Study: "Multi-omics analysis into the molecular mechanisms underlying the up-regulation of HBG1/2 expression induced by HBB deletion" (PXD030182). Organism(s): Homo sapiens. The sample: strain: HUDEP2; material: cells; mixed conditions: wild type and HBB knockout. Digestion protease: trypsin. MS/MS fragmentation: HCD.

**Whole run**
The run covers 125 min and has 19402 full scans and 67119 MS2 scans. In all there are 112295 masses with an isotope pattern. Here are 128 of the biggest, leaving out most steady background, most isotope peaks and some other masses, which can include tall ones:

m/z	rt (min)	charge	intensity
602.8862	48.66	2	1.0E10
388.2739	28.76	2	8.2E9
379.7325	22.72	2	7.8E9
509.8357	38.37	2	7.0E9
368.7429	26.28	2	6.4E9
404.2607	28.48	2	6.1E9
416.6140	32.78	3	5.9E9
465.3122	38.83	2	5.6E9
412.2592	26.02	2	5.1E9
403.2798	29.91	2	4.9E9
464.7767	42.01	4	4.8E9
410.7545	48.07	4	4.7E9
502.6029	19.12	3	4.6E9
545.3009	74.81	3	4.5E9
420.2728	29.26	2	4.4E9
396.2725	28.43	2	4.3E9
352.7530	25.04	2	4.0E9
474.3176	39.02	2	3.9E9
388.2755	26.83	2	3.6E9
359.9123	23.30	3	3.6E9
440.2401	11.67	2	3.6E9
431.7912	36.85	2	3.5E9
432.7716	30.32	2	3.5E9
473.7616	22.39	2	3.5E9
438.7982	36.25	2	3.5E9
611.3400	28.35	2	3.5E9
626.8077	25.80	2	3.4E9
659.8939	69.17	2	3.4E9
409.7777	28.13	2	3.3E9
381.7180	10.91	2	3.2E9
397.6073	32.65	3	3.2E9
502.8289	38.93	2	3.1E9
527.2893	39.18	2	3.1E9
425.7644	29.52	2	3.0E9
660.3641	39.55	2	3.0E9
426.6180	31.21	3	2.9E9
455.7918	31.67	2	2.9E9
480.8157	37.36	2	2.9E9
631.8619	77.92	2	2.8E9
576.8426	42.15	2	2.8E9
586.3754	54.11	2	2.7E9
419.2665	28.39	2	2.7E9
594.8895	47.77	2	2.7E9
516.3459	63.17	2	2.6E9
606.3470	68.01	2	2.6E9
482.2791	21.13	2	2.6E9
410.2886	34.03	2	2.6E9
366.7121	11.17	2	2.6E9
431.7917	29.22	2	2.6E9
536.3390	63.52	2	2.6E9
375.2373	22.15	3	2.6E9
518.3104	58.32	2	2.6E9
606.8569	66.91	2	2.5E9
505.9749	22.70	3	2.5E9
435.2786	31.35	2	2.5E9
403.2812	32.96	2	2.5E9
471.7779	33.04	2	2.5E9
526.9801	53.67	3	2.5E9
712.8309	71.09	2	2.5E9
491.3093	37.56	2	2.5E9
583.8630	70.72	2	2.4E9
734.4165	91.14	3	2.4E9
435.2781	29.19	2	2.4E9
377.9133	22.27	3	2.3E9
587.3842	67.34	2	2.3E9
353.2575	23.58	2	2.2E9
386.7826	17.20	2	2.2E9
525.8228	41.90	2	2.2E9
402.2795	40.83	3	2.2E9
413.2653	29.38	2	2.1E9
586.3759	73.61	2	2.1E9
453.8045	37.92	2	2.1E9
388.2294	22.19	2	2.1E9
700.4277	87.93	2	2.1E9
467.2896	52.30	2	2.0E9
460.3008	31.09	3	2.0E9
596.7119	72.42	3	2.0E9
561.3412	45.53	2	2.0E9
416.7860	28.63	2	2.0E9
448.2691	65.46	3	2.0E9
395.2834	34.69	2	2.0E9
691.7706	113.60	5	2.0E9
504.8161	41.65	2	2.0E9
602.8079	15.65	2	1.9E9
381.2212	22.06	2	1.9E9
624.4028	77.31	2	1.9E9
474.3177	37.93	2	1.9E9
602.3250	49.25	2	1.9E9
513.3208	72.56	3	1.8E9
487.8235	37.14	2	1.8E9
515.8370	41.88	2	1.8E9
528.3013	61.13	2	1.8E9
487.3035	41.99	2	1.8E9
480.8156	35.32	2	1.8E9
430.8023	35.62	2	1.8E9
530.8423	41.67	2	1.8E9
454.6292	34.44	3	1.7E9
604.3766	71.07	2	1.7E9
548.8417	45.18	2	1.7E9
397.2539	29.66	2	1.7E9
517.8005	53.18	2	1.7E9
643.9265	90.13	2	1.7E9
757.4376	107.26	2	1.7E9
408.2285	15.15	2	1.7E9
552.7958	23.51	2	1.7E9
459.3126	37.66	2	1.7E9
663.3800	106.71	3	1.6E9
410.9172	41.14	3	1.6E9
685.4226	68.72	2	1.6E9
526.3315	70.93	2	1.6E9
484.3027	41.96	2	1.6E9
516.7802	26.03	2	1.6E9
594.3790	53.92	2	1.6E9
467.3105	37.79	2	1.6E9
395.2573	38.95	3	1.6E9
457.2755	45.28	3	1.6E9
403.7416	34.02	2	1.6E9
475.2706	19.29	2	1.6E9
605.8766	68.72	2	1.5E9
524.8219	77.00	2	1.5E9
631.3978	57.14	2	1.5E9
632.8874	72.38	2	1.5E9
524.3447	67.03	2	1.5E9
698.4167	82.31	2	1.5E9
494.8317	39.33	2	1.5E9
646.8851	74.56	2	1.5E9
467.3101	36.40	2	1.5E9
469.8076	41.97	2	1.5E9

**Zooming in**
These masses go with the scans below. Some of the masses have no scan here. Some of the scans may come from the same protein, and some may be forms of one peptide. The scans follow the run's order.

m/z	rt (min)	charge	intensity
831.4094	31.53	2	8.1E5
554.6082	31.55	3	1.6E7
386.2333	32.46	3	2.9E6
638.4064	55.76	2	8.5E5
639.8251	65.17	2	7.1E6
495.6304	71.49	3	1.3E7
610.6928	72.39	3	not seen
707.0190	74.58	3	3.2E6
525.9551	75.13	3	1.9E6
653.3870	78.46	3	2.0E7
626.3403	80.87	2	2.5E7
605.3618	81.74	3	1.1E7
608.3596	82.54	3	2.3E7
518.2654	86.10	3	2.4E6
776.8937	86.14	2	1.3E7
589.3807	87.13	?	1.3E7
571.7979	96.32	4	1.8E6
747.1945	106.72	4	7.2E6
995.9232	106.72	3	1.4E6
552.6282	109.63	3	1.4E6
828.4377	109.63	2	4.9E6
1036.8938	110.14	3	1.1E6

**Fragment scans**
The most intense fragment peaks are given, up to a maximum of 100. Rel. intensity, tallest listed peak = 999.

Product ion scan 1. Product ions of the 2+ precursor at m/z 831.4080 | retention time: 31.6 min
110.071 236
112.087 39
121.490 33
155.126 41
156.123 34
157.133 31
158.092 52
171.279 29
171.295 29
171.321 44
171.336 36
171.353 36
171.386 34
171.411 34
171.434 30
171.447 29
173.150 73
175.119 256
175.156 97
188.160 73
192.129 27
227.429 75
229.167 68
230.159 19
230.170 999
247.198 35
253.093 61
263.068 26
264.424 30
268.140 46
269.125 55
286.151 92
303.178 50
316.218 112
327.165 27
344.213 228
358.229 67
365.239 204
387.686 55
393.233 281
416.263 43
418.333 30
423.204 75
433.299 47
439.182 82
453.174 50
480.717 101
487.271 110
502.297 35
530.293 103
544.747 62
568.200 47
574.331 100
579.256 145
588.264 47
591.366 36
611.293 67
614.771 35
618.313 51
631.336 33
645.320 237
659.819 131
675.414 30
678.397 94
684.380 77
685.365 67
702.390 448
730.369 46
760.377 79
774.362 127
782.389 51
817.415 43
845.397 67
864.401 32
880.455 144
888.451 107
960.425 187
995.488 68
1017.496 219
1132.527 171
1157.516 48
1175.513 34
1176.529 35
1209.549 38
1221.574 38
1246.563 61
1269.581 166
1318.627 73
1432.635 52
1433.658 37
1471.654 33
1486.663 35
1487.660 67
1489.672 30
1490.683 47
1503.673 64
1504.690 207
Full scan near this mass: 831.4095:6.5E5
Ranked matches:
1. [+229.1629]-YHDEADQSALQR (0.99)
Protein: General transcription factor 3C polypeptide 1 (GTF3C1, Q12789)
Fragment matches:
110.07 → Imm-H
112.09 → Imm-R-NH3
158.09 → y1-NH3
175.12 → y1
230.17 → intact tag
253.09 → HD internal
286.15 → y2-NH3
303.18 → y2
365.24 → a1
393.23 → b1
416.26 → y3
453.17 → HDEA internal
480.72 → b6++
502.30 → a2
530.29 → b2
544.75 → b7++
574.33 → y5
579.26 → b8-H2O++
588.26 → b8++
614.77 → b9-H2O++
645.32 → b3
684.38 → y6-H2O
685.37 → y6-NH3
702.39 → y6
774.36 → b4
817.42 → y7
845.40 → b5
888.45 → y8
960.43 → b6
1017.50 → y9
1132.53 → y10
1157.52 → b8-H2O
1175.51 → b8
1246.56 → b9
1269.58 → y11

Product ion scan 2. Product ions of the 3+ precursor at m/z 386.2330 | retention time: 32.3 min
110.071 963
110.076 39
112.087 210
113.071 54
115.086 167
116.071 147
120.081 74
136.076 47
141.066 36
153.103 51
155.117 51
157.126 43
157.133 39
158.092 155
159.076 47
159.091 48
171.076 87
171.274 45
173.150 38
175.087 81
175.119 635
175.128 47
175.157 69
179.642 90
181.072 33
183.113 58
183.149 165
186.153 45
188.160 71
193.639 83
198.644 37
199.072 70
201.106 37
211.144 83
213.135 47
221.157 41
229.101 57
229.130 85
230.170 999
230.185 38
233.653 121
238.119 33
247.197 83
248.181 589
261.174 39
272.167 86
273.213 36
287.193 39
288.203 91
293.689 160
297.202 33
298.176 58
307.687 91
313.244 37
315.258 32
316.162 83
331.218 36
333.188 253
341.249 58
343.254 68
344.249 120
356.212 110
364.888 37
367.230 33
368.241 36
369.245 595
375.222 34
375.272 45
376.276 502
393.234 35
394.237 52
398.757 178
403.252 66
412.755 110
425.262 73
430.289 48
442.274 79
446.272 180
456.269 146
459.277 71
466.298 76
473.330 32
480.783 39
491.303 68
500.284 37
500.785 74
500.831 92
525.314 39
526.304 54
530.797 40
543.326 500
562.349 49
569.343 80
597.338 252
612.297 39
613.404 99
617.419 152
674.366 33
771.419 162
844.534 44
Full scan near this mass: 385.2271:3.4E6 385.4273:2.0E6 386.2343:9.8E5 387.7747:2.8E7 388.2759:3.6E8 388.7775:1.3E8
Ranked matches:
1. [+229.1629]-RPMPLSAR (0.99)
Protein: General transcription factor 3C polypeptide 1 (GTF3C1, Q12789)
Fragment matches:
112.09 → Imm-R-NH3
158.09 → y1-NH3
175.12 → y1
193.64 → b1++
229.13 → y2-NH3
230.17 → intact tag
233.65 → b2-NH3++
272.17 → y5++
298.18 → PLS internal
307.69 → b3++
316.16 → y3-NH3
333.19 → y3
356.21 → b4++
412.76 → b5++
446.27 → y4
456.27 → b6++
466.30 → b2-NH3
525.31 → y5-H2O
526.30 → y5-NH3
543.33 → y5
597.34 → b3-NH3
674.37 → y6
771.42 → y7

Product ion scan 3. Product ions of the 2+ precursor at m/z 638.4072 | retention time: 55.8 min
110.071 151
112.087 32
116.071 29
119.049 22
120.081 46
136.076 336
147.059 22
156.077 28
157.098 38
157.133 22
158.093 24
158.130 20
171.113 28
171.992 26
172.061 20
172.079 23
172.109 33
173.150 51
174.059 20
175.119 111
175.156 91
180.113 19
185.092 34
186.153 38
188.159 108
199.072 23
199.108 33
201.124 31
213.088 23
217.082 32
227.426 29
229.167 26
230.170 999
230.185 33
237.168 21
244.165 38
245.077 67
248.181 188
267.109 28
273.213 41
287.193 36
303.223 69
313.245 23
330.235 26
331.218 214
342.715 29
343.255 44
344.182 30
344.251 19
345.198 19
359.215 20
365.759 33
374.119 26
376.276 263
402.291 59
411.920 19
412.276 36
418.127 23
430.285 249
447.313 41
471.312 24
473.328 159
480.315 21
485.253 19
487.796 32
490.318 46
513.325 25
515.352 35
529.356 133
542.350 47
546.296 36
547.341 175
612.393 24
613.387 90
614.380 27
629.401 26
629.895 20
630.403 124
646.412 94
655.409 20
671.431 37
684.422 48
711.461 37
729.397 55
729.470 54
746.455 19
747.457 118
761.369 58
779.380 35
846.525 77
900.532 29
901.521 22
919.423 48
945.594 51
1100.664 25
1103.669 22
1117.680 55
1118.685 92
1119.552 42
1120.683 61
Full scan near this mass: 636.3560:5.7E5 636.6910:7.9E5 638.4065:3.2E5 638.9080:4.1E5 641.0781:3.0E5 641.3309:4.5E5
Ranked matches:
1. [+229.1629]-TVVTVGNK[+229.1629] (0.99)
Protein: Histone-lysine N-methyltransferase 2A (KMT2A, Q03164)
Fragment matches:
230.17 → intact tag
303.22 → a1
331.22 → b1
376.28 → y1
402.29 → a2
412.28 → b2-H2O
430.29 → b2
490.32 → y2
529.36 → b3
547.34 → y3
612.39 → b4-H2O
629.40 → parent-H2O++
629.90 → parent-NH3++
630.40 → b4
646.41 → y4
711.46 → b5-H2O
729.47 → b5
747.46 → y5
846.53 → y6
900.53 → b7
945.59 → y7

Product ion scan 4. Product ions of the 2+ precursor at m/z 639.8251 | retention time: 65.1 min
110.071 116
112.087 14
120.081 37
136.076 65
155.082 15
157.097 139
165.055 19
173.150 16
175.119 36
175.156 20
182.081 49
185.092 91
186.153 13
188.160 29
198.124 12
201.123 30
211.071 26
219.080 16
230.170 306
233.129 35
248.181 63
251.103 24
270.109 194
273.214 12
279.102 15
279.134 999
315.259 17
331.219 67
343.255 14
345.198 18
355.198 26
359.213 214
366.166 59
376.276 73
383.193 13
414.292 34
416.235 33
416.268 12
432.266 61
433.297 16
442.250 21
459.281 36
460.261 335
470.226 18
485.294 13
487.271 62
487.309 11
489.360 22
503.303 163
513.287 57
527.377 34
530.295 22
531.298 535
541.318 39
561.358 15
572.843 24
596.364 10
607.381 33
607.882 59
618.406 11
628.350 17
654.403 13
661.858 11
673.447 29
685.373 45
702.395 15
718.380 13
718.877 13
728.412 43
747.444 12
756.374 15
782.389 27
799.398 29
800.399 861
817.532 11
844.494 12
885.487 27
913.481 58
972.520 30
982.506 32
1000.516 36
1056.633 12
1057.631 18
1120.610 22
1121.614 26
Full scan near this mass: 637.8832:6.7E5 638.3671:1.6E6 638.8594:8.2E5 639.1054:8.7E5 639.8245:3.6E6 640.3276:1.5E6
Ranked matches:
1. [+229.1629]-ETAPGDISPY (0.99)
Protein: Importin-7 (IPO7, O95373)
Fragment matches:
136.08 → Imm-Y
155.08 → PG internal
157.10 → SP-CO internal
182.08 → y1
185.09 → SP internal
201.12 → IS internal
230.17 → intact tag
270.11 → PGD internal
279.13 → y2
331.22 → a1
359.21 → b1
366.17 → y3
383.19 → PGDI internal
432.27 → a2
442.25 → b2-H2O
460.26 → b2
470.23 → PGDIS internal
503.30 → a3
513.29 → b3-H2O
531.30 → b3
628.35 → b4
685.37 → b5
782.39 → b6-H2O
800.40 → b6
885.49 → a7
913.48 → b7
972.52 → a8
982.51 → b8-H2O
1000.52 → b8

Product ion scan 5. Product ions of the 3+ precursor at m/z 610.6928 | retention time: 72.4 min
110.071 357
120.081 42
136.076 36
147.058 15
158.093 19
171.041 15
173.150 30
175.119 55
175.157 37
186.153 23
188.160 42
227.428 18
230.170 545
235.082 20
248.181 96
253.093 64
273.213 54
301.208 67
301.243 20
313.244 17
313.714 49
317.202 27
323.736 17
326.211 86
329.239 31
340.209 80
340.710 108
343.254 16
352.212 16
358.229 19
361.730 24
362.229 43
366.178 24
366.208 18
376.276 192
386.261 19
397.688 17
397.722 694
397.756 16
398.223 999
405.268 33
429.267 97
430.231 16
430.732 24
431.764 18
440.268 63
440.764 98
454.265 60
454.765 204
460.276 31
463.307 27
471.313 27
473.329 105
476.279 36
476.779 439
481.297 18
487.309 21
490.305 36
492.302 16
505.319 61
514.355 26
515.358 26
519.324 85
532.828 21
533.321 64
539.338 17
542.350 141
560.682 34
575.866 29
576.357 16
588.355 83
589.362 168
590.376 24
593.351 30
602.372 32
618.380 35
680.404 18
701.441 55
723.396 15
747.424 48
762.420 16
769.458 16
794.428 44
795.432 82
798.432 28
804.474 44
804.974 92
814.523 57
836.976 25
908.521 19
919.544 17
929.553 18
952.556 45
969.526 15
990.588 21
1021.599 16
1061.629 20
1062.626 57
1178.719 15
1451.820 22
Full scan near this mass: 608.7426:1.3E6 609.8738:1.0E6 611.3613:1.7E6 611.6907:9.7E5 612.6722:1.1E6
Ranked matches:
1. [+229.1629]-SK[+229.1629]YDILM[+15.9949]EK[+229.1629] (0.90)
Protein: General transcription factor 3C polypeptide 1 (GTF3C1, Q12789)
Fragment matches:
136.08 → Imm-Y
230.17 → intact tag
317.20 → b1
376.28 → y1
476.78 → b4++
487.31 → y2-H2O
505.32 → y2
533.32 → b5++
588.36 → y3-CH4SO
589.36 → parent-CH4SO+++
701.44 → y4-CH4SO
747.42 → y4-H2O
814.52 → y5-CH4SO
929.55 → y6-CH4SO
952.56 → b4
1178.72 → b6

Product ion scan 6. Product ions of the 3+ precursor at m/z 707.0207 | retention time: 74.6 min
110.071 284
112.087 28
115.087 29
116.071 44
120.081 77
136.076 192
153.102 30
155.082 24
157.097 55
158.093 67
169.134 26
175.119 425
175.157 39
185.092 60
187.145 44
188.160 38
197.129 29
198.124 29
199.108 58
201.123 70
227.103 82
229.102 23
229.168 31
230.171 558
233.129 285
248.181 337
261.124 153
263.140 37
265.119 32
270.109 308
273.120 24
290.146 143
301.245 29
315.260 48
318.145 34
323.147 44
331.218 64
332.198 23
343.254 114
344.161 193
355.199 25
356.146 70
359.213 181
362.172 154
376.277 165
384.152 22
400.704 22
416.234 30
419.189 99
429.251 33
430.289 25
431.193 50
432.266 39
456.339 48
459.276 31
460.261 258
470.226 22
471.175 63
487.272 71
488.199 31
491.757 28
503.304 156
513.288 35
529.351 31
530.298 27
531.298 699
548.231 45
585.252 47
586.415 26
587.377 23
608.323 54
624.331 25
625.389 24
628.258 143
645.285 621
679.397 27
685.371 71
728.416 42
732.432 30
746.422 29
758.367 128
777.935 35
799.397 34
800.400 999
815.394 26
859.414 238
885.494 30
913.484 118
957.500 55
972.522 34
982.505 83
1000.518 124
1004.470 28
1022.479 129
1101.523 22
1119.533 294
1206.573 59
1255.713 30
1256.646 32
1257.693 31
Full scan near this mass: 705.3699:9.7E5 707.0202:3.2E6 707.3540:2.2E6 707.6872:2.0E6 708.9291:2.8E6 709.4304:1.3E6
Relative to scan 4, this peptide measures about 840.40 Da heavier. Recurring here: scan 4's b1, b2, b3, b5, b6, b7 and b8. Moved by the same mass: scan 4's y1 to 1022.48 (y8 here), y2 to 1119.53 (y9 here), y3 to 1206.57 (y10 here).
Ranked matches:
1. [+229.1629]-ETAPGDISPYTIPEEDR (0.99)
Protein: Importin-7 (IPO7, O95373)
Fragment matches:
112.09 → Imm-R-NH3
136.08 → Imm-Y
155.08 → PG internal
157.10 → SP-CO internal
158.09 → y1-NH3
175.12 → y1
185.09 → SP internal
199.11 → PE-CO internal
201.12 → IS internal
227.10 → PE internal
230.17 → intact tag
233.13 → PY-CO internal
261.12 → PY internal
265.12 → YT internal
270.11 → PGD internal
273.12 → y2-NH3
290.15 → y2
323.15 → y5++
331.22 → a1
344.16 → PYT-H2O internal
356.15 → PEE internal
359.21 → b1
362.17 → PYT internal
419.19 → y3
432.27 → a2
460.26 → b2
470.23 → PGDIS internal
471.18 → PEED internal
503.30 → a3
513.29 → b3-H2O
531.30 → b3
548.23 → y4
628.26 → y5-NH3
645.29 → y5
685.37 → b5
758.37 → y6
800.40 → b6
859.41 → y7
885.49 → a7
913.48 → b7
972.52 → a8
982.51 → b8-H2O
1000.52 → b8
1004.47 → y8-H2O
1022.48 → y8
1101.52 → y9-H2O
1119.53 → y9
1206.57 → y10

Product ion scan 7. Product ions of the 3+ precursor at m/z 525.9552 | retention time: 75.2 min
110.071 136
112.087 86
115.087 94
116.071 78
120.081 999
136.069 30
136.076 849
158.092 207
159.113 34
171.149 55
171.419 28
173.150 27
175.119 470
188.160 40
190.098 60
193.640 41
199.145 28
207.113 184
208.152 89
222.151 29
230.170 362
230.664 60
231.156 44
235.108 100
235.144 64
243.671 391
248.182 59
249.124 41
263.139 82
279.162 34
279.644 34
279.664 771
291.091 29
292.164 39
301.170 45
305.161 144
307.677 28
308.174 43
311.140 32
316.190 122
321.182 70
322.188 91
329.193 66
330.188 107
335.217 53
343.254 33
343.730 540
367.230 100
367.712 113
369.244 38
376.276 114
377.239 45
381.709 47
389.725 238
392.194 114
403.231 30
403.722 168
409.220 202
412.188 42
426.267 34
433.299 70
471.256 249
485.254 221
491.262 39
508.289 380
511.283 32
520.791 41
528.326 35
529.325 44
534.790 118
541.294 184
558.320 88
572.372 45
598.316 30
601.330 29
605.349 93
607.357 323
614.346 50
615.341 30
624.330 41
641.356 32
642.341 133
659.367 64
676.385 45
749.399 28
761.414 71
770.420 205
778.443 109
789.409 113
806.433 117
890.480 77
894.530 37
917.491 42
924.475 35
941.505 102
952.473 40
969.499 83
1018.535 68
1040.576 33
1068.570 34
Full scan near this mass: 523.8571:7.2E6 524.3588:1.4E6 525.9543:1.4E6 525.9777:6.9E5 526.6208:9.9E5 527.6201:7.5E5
Ranked matches:
1. [+229.1629]-RGDTFYVVSFR (0.99)
Protein: Cyclic AMP-dependent transcription factor ATF-6 alpha (ATF6, P18850)
Fragment matches:
112.09 → Imm-R-NH3
120.08 → Imm-F
136.08 → Imm-Y
158.09 → y1-NH3
171.15 → VV-CO internal
175.12 → y1
193.64 → b1++
199.15 → VV internal
207.11 → SF-CO internal
222.15 → b2++
230.17 → intact tag
235.11 → SF internal
235.14 → YV-CO internal
249.12 → TF internal
263.14 → YV internal
279.66 → b3++
305.16 → y2-NH3
311.14 → FY internal
321.18 → b4-H2O++
322.19 → y2
330.19 → b4++
392.19 → y3-NH3
403.72 → b5++
409.22 → y3
412.19 → TFY internal
426.27 → b2-NH3
485.25 → b6++
491.26 → y4-NH3
508.29 → y4
534.79 → b7++
541.29 → b3-NH3
558.32 → b3
607.36 → y5
641.36 → b4-H2O
642.34 → b4-NH3
659.37 → b4
770.42 → y6
778.44 → a5
789.41 → b5-NH3
806.43 → b5
917.49 → y7
941.51 → a6
952.47 → b6-NH3
969.50 → b6
1018.54 → y8
1040.58 → a7
1068.57 → b7

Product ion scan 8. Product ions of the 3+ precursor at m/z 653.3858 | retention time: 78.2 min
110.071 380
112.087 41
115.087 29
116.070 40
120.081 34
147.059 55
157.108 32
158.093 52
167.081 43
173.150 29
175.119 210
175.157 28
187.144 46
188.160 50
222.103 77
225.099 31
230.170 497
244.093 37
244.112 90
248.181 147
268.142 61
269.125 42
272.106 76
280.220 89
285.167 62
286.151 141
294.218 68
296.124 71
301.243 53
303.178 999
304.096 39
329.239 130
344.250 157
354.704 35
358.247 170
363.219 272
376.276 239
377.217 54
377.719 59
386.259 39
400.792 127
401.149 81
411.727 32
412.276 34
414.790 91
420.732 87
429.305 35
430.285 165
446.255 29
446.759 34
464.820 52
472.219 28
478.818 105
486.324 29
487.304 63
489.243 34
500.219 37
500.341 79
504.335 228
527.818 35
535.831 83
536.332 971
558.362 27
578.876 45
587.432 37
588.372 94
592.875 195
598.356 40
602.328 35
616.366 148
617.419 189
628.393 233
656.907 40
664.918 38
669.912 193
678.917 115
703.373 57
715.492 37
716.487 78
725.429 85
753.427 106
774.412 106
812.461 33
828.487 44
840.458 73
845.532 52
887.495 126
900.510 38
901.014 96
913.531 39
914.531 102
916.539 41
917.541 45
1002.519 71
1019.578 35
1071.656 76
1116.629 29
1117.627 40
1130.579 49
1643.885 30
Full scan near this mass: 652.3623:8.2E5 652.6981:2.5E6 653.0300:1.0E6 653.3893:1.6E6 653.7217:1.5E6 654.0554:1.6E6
Ranked matches:
1. [+229.1629]-K[+229.1629]QLQDIATLADQR (0.99)
Protein: Importin-7 (IPO7, O95373)
Fragment matches:
112.09 → Imm-R-NH3
157.11 → y1-H2O
158.09 → y1-NH3
175.12 → y1
230.17 → intact tag
244.09 → QD internal
285.17 → y2-H2O
286.15 → y2-NH3
294.22 → b1++
303.18 → y2
358.25 → b2++
414.79 → b3++
472.22 → y4-NH3
478.82 → b4++
489.24 → y4
527.82 → b5-NH3++
536.33 → b5++
587.43 → b1
592.88 → b6++
602.33 → y5
628.39 → b7++
669.91 → b8-H2O++
678.92 → b8++
703.37 → y6
715.49 → b2
774.41 → y7
828.49 → b11++
887.50 → y8
1002.52 → y9
1071.66 → b5
1130.58 → y10

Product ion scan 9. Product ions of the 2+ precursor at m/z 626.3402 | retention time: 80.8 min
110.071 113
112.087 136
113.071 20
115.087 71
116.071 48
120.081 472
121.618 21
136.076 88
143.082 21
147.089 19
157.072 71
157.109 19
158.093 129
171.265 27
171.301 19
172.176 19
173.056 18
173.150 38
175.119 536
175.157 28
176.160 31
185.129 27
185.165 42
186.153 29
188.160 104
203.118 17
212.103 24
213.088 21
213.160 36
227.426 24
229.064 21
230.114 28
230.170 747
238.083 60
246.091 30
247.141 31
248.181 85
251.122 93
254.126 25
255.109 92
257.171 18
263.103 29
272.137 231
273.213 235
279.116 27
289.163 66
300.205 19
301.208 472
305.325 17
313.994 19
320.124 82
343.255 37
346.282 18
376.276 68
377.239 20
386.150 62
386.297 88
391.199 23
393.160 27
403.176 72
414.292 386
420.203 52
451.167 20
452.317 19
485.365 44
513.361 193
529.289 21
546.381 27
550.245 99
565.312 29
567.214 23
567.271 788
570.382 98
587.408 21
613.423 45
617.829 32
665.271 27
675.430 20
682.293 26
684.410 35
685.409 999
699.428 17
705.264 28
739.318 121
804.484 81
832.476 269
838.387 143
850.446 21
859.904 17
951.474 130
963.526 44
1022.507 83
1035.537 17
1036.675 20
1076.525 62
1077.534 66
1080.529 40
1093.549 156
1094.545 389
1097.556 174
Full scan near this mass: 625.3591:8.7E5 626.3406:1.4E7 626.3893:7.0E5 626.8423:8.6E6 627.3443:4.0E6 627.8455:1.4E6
Ranked matches:
1. [+229.1629]-ALVGDFMNR (0.99)
Protein: General transcription factor 3C polypeptide 1 (GTF3C1, Q12789)
Fragment matches:
112.09 → Imm-R-NH3
120.08 → Imm-F
157.11 → y1-H2O
158.09 → y1-NH3
173.06 → GD internal
175.12 → y1
185.17 → LV-CO internal
213.16 → LV internal
230.17 → intact tag
246.09 → MN internal
251.12 → FM-CO internal
263.10 → DF internal
272.14 → y2-NH3
273.21 → a1
279.12 → FM internal
289.16 → y2
301.21 → b1
320.12 → GDF internal
386.30 → a2
393.16 → FMN internal
403.18 → y3-NH3
414.29 → b2
420.20 → y3
451.17 → GDFM internal
485.37 → a3
513.36 → b3
550.25 → y4-NH3
567.27 → y4
570.38 → b4
617.83 → parent-NH3++
665.27 → y5-NH3
682.29 → y5
685.41 → b5
739.32 → y6
804.48 → a6
832.48 → b6
838.39 → y7
951.47 → y8
963.53 → b7

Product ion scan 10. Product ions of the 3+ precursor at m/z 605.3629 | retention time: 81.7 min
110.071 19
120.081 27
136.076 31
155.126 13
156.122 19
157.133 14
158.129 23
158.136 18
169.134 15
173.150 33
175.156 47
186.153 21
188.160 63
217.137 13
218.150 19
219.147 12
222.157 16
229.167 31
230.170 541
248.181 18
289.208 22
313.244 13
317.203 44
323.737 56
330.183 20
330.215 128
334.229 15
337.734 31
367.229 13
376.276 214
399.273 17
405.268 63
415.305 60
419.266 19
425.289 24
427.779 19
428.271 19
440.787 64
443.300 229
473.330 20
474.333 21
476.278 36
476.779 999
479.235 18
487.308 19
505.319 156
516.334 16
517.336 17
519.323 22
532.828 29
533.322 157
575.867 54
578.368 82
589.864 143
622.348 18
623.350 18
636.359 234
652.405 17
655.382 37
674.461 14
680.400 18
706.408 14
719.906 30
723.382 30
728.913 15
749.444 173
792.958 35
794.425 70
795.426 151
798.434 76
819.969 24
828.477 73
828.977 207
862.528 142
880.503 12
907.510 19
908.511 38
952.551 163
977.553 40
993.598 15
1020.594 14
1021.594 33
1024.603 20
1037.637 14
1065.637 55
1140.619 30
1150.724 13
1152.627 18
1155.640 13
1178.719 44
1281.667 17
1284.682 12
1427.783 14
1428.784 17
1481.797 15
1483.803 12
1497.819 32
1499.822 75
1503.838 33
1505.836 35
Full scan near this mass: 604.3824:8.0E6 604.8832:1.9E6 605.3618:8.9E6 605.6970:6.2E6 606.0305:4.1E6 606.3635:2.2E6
Against scan 5, the neutral mass is about 15.99 Da lighter. The peaks in common include that scan's b1, b4, b4++, b5++, b6, y1 and y2.
Ranked matches:
1. [+229.1629]-SK[+229.1629]YDILMEK[+229.1629] (0.99)
Protein: General transcription factor 3C polypeptide 1 (GTF3C1, Q12789)
Fragment matches:
136.08 → Imm-Y
230.17 → intact tag
289.21 → a1
317.20 → b1
337.73 → b2++
376.28 → y1
419.27 → b3++
476.78 → b4++
487.31 → y2-H2O
505.32 → y2
533.32 → b5++
589.86 → b6++
636.36 → y3
655.38 → b7++
674.46 → b2
719.91 → b8++
749.44 → y4
862.53 → y5
952.55 → b4
977.55 → y6
1037.64 → a5
1065.64 → b5
1140.62 → y7
1150.72 → a6
1178.72 → b6

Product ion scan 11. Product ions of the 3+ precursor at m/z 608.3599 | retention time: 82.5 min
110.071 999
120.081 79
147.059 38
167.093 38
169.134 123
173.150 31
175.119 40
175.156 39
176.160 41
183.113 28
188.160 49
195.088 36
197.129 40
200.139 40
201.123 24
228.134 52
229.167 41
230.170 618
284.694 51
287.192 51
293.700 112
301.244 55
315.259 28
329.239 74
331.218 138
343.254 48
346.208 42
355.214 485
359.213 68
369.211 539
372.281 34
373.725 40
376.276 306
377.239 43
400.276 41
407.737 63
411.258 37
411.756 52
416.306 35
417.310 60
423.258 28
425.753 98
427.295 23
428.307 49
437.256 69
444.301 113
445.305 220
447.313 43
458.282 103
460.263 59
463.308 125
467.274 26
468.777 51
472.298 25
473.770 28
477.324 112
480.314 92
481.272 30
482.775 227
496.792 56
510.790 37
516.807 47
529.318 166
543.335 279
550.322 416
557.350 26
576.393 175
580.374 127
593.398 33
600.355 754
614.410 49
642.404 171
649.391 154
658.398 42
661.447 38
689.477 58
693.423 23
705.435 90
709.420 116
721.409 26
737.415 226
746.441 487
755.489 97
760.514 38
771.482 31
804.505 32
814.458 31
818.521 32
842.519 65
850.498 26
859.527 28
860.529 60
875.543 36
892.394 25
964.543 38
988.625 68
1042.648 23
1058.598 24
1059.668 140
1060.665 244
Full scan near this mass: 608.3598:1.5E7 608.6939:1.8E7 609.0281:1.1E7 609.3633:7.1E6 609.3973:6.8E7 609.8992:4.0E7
Ranked matches:
1. [+229.1629]-VVDGHLNLPVC[+71.0371]K[+229.1629] (0.90)
Protein: General transcription factor 3C polypeptide 1 (GTF3C1, Q12789)
Fragment matches:
110.07 → Imm-H
167.09 → GH-CO internal
169.13 → PV-CO internal
195.09 → GH internal
197.13 → PV internal
200.14 → LN-CO internal
228.13 → LN internal
230.17 → intact tag
301.24 → a1
329.24 → b1
369.21 → b5++
373.73 → y4++
376.28 → y1
425.75 → b6++
428.31 → b2
473.77 → b7-H2O++
482.78 → b7++
543.34 → b3
550.32 → y2
600.36 → b4
649.39 → y3
709.42 → a5
737.42 → b5
746.44 → y4
850.50 → b6
859.53 → y5
964.54 → b7

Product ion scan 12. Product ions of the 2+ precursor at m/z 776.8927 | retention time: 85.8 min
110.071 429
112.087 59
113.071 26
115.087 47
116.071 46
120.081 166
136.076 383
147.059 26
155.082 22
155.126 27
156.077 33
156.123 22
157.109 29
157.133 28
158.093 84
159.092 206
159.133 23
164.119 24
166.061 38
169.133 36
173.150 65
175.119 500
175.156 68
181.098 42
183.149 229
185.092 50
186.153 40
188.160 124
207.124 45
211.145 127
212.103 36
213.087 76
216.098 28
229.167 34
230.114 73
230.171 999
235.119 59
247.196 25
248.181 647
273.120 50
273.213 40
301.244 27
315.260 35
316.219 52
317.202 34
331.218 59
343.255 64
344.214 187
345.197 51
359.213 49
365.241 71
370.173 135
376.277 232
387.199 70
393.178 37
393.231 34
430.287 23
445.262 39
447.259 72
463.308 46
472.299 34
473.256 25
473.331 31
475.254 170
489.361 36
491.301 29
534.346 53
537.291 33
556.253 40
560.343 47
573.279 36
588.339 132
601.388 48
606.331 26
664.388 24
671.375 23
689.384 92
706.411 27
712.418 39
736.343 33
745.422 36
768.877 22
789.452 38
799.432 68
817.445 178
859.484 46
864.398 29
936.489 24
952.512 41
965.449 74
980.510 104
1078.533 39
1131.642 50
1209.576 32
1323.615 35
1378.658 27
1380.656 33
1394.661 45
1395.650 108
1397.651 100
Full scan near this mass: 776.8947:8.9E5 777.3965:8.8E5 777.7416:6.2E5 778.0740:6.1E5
Ranked matches:
1. [+229.1629]-NMITQYWPDR (0.99)
Protein: Importin-7 (IPO7, O95373)
Fragment matches:
112.09 → Imm-R-NH3
136.08 → Imm-Y
157.11 → y1-H2O
158.09 → y1-NH3
159.09 → Imm-W
175.12 → y1
230.17 → intact tag
273.12 → y2-NH3
316.22 → a1
344.21 → b1
370.17 → y3-NH3
387.20 → y3
393.18 → TQY internal
447.26 → a2
475.25 → b2
556.25 → y4-NH3
560.34 → a3
573.28 → y4
588.34 → b3
671.38 → b4-H2O
689.38 → b4
736.34 → y5
789.45 → a5
799.43 → b5-H2O
817.45 → b5
864.40 → y6
952.51 → a6
965.45 → y7
980.51 → b6
1078.53 → y8
1209.58 → y9
1378.66 → b9

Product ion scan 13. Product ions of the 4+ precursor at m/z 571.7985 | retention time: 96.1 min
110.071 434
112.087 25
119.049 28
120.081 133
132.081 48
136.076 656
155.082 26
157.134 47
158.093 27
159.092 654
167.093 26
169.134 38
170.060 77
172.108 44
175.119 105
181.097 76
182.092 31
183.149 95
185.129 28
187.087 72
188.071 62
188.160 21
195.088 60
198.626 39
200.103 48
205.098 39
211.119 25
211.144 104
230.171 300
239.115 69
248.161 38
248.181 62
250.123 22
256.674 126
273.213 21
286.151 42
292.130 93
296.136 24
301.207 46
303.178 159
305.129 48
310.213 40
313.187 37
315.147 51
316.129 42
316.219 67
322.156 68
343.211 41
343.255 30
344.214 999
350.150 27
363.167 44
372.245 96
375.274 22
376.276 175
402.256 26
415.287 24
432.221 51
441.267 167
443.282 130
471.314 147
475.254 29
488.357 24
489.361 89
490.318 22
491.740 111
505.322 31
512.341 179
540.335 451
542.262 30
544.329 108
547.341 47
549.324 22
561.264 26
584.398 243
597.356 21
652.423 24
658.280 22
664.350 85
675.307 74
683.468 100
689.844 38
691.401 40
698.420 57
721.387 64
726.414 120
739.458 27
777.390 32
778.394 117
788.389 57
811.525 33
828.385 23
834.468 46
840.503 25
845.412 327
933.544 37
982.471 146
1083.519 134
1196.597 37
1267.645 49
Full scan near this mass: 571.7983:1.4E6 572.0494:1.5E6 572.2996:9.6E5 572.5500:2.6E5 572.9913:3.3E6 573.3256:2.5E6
Ranked matches:
1. [+229.1629]-NPVWYQALTHGLNEEQR (0.99)
Protein: Importin-7 (IPO7, O95373)
Fragment matches:
110.07 → Imm-H
112.09 → Imm-R-NH3
136.08 → Imm-Y
157.13 → AL-CO internal
158.09 → y1-NH3
159.09 → Imm-W
167.09 → HG-CO internal
172.11 → QA-CO internal
175.12 → y1
185.13 → AL internal
195.09 → HG internal
200.10 → QA internal
211.12 → TH-CO internal
230.17 → intact tag
239.12 → TH internal
286.15 → y2-NH3
292.13 → YQ internal
296.14 → THG internal
303.18 → y2
313.19 → QAL internal
316.22 → a1
322.16 → WY-CO internal
344.21 → b1
350.15 → WY internal
363.17 → YQA internal
432.22 → y3
441.27 → b2
491.74 → y8++
512.34 → a3
540.34 → b3
542.26 → y9++
561.26 → y4
658.28 → y5-NH3
675.31 → y5
689.84 → y12-NH3++
698.42 → a4
726.41 → b4
788.39 → y6
828.39 → y7-NH3
845.41 → y7
982.47 → y8
1083.52 → y9
1196.60 → y10
1267.65 → y11

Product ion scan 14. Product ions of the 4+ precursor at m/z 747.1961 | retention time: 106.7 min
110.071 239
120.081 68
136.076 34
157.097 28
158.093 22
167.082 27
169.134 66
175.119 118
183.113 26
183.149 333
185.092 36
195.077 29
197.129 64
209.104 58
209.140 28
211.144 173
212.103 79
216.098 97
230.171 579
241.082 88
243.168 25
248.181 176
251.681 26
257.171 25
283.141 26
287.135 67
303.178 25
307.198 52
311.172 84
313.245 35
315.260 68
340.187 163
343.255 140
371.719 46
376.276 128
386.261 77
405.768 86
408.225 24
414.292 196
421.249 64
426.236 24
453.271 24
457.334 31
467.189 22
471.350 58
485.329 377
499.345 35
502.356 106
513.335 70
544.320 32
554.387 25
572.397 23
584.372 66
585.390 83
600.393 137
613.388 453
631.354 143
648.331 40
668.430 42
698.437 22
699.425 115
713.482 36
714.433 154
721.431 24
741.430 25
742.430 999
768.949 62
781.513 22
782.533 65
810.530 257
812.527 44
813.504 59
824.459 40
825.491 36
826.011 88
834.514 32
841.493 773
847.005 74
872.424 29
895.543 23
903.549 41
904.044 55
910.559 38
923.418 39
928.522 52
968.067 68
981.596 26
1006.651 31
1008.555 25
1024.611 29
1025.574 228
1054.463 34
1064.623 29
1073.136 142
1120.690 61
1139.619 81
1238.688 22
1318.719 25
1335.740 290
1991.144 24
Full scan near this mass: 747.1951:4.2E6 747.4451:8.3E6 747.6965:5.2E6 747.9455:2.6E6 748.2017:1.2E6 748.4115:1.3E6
Ranked matches:
1. [+229.1629]-IAAQEVPIEIK[+229.1629]PVNPSPLSQLQR (0.99)
Protein: Acyl-coenzyme A thioesterase 8 (ACOT8, O14734)
Fragment matches:
157.10 → PS-CO internal
158.09 → y1-NH3
167.08 → PS-H2O internal
169.13 → VP-CO internal
175.12 → y1
183.15 → PI-CO internal
185.09 → PS internal
197.13 → VP internal
211.14 → PI internal
212.10 → NP internal
216.10 → SQ internal
230.17 → intact tag
303.18 → y2
311.17 → PVN internal
315.26 → a1
340.19 → PIE internal
343.26 → b1
408.23 → PVNP internal
414.29 → b2
421.25 → y7++
426.24 → PLSQ internal
453.27 → PIEI internal
457.33 → a3
471.35 → IK[+229.1629] internal
485.33 → b3
544.32 → y4
554.39 → K[+229.1629]PV internal
585.39 → a4
600.39 → EIK[+229.1629] internal
613.39 → b4
631.35 → y5
668.43 → K[+229.1629]PVN internal
713.48 → IEIK[+229.1629] internal
714.43 → a5
742.43 → b5
810.53 → PIEIK[+229.1629] internal
813.50 → a6
826.01 → b11++
841.49 → b6
847.01 → y13++
903.55 → y14++
904.04 → y14++ iso1
928.52 → y8
968.07 → y15++
1008.56 → y9-NH3
1024.61 → y16++
1025.57 → y9
1064.62 → b16-NH3++
1073.14 → b16++
1139.62 → y10
1238.69 → y11
1318.72 → y12-NH3
1335.74 → y12

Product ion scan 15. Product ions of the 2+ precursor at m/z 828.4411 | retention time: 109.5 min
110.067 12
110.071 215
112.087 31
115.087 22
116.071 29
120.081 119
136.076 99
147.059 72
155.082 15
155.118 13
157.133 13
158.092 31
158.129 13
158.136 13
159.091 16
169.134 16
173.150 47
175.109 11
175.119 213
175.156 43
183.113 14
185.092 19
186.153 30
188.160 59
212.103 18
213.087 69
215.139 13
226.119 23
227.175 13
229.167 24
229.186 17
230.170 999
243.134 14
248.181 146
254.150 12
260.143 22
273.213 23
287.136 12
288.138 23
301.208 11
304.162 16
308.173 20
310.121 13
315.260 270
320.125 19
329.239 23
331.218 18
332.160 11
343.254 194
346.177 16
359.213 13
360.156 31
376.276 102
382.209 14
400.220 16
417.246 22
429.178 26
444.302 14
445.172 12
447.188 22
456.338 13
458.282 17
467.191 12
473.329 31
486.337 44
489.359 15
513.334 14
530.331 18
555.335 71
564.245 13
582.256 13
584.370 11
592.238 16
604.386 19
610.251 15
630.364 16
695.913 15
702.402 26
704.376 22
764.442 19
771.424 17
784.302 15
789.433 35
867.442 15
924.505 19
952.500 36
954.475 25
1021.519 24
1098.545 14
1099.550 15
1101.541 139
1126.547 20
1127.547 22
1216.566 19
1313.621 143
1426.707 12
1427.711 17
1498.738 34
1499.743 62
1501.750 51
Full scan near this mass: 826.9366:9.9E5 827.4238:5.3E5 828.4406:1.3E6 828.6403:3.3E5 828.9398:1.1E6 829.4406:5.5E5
Ranked matches:
1. [+229.1629]-LPDFSYC[+71.0371]ILER (0.90)
Protein: General transcription factor 3C polypeptide 1 (GTF3C1, Q12789)
Fragment matches:
112.09 → Imm-R-NH3
120.08 → Imm-F
136.08 → Imm-Y
158.09 → y1-NH3
175.12 → y1
230.17 → intact tag
287.14 → y2-NH3
304.16 → y2
315.26 → a1
343.25 → b1
360.16 → PDF internal
400.22 → y3-NH3
417.25 → y3
447.19 → PDFS internal
530.33 → y4
555.34 → b3
610.25 → PDFSY internal
702.40 → b4
704.38 → y5
771.42 → b5-H2O
784.30 → PDFSYC[+71.0371] internal
789.43 → b5
867.44 → y6
924.51 → a6
952.50 → b6
954.48 → y7
1098.55 → a7
1099.55 → a7 iso1
1101.54 → y8
1126.55 → b7
1127.55 → b7 iso1
1216.57 → y9
1313.62 → y10

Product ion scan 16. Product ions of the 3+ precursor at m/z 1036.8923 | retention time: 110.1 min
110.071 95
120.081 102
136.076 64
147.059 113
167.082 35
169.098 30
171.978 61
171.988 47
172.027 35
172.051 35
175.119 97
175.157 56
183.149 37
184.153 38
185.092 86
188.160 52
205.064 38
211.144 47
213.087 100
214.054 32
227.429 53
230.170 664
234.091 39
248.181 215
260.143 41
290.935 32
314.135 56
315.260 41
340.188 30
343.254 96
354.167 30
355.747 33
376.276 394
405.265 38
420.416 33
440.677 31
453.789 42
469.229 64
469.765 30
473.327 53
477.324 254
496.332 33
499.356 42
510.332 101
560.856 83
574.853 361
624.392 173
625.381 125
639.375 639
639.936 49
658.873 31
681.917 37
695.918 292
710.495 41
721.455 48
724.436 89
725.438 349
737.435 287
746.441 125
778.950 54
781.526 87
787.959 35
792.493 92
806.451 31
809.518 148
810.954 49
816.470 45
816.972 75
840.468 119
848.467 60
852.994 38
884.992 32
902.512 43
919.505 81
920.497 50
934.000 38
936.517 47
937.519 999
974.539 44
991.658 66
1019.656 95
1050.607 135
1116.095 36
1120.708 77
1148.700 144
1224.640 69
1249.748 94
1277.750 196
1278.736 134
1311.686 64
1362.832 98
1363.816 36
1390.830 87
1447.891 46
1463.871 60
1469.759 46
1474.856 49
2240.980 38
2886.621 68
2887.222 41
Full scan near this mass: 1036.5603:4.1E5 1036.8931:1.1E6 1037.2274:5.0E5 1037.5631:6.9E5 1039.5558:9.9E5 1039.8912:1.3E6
Ranked matches:
1. [+229.1629]-LRPAAAPLEELTM[+15.9949]GTSC[+71.0371]LPDTFTK[+229.1629] via the M+1 peak (0.90)
Protein: General transcription factor 3C polypeptide 1 (GTF3C1, Q12789)
Fragment matches:
120.08 → Imm-F
169.10 → PA internal
183.15 → PL-CO internal
185.09 → PD-CO internal
205.06 → M[+15.9949]G internal
211.14 → PL internal
213.09 → PD internal
230.17 → intact tag
314.14 → PDT internal
315.26 → a1
340.19 → PLE internal
343.25 → b1
376.28 → y1
405.27 → b6++
453.79 → b7++
469.23 → PLEE internal
477.32 → y2
499.36 → b2
510.33 → b8++
574.85 → b9++
624.39 → y3
639.38 → b10++
695.92 → b11++
721.46 → b5-NH3
725.44 → y4
737.44 → b12-H2O++
746.44 → b12++
781.53 → a6
792.49 → b6-NH3
809.52 → b6
810.95 → b13-H2O++
840.47 → y5
848.47 → b14++
919.51 → y6-H2O
920.50 → y6-NH3
934.00 → b16-NH3++
937.52 → y6
991.66 → a8
1019.66 → b8
1050.61 → y7
1120.71 → a9
1148.70 → b9
1224.64 → y8
1249.75 → a10
1277.75 → b10
1311.69 → y9
1362.83 → a11
1390.83 → b11
1469.76 → y11
1474.86 → b12-NH3

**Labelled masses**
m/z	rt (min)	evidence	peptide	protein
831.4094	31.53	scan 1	[+229.1629]-YHDEADQSALQR	GTF3C1
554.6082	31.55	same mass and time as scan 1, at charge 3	[+229.1629]-YHDEADQSALQR	GTF3C1
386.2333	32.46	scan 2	[+229.1629]-RPMPLSAR	GTF3C1
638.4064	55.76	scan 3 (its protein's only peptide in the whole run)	[+229.1629]-TVVTVGNK[+229.1629]	KMT2A (rests on one peptide)
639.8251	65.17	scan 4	[+229.1629]-ETAPGDISPY	IPO7
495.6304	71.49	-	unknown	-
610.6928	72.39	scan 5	[+229.1629]-SK[+229.1629]YDILM[+15.9949]EK[+229.1629]	GTF3C1
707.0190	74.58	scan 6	[+229.1629]-ETAPGDISPYTIPEEDR	IPO7
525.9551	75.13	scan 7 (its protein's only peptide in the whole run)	[+229.1629]-RGDTFYVVSFR	ATF6 (rests on one peptide)
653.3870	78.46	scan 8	[+229.1629]-K[+229.1629]QLQDIATLADQR	IPO7
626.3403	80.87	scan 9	[+229.1629]-ALVGDFMNR	GTF3C1
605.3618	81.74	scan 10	[+229.1629]-SK[+229.1629]YDILMEK[+229.1629]	GTF3C1
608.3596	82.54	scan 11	[+229.1629]-VVDGHLNLPVC[+71.0371]K[+229.1629]	GTF3C1
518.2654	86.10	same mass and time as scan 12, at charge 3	[+229.1629]-NMITQYWPDR	IPO7
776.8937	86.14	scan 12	[+229.1629]-NMITQYWPDR	IPO7
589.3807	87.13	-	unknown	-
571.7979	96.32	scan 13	[+229.1629]-NPVWYQALTHGLNEEQR	IPO7
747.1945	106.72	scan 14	[+229.1629]-IAAQEVPIEIK[+229.1629]PVNPSPLSQLQR	ACOT8
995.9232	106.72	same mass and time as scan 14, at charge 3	[+229.1629]-IAAQEVPIEIK[+229.1629]PVNPSPLSQLQR	ACOT8
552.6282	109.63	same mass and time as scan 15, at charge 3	[+229.1629]-LPDFSYC[+71.0371]ILER	GTF3C1
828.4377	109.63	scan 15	[+229.1629]-LPDFSYC[+71.0371]ILER	GTF3C1
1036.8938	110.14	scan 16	[+229.1629]-LRPAAAPLEELTM[+15.9949]GTSC[+71.0371]LPDTFTK[+229.1629] via the M+1 peak	GTF3C1

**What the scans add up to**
- Scans 1, 2, 5, 9, 10, 11, 15 and 16: 7 peptides of General transcription factor 3C polypeptide 1 (GTF3C1, Q12789). These scans cover residues 173-183, 253-261, 1163-1170, 1246-1257, 1345-1353, 1688-1711 and 1989-2000 of its 2109 residues.
- Scans 4, 6, 8, 12 and 13: 5 peptides of Importin-7 (IPO7, O95373). These scans cover residues 62-88 and 973-1002 of its 1038 residues.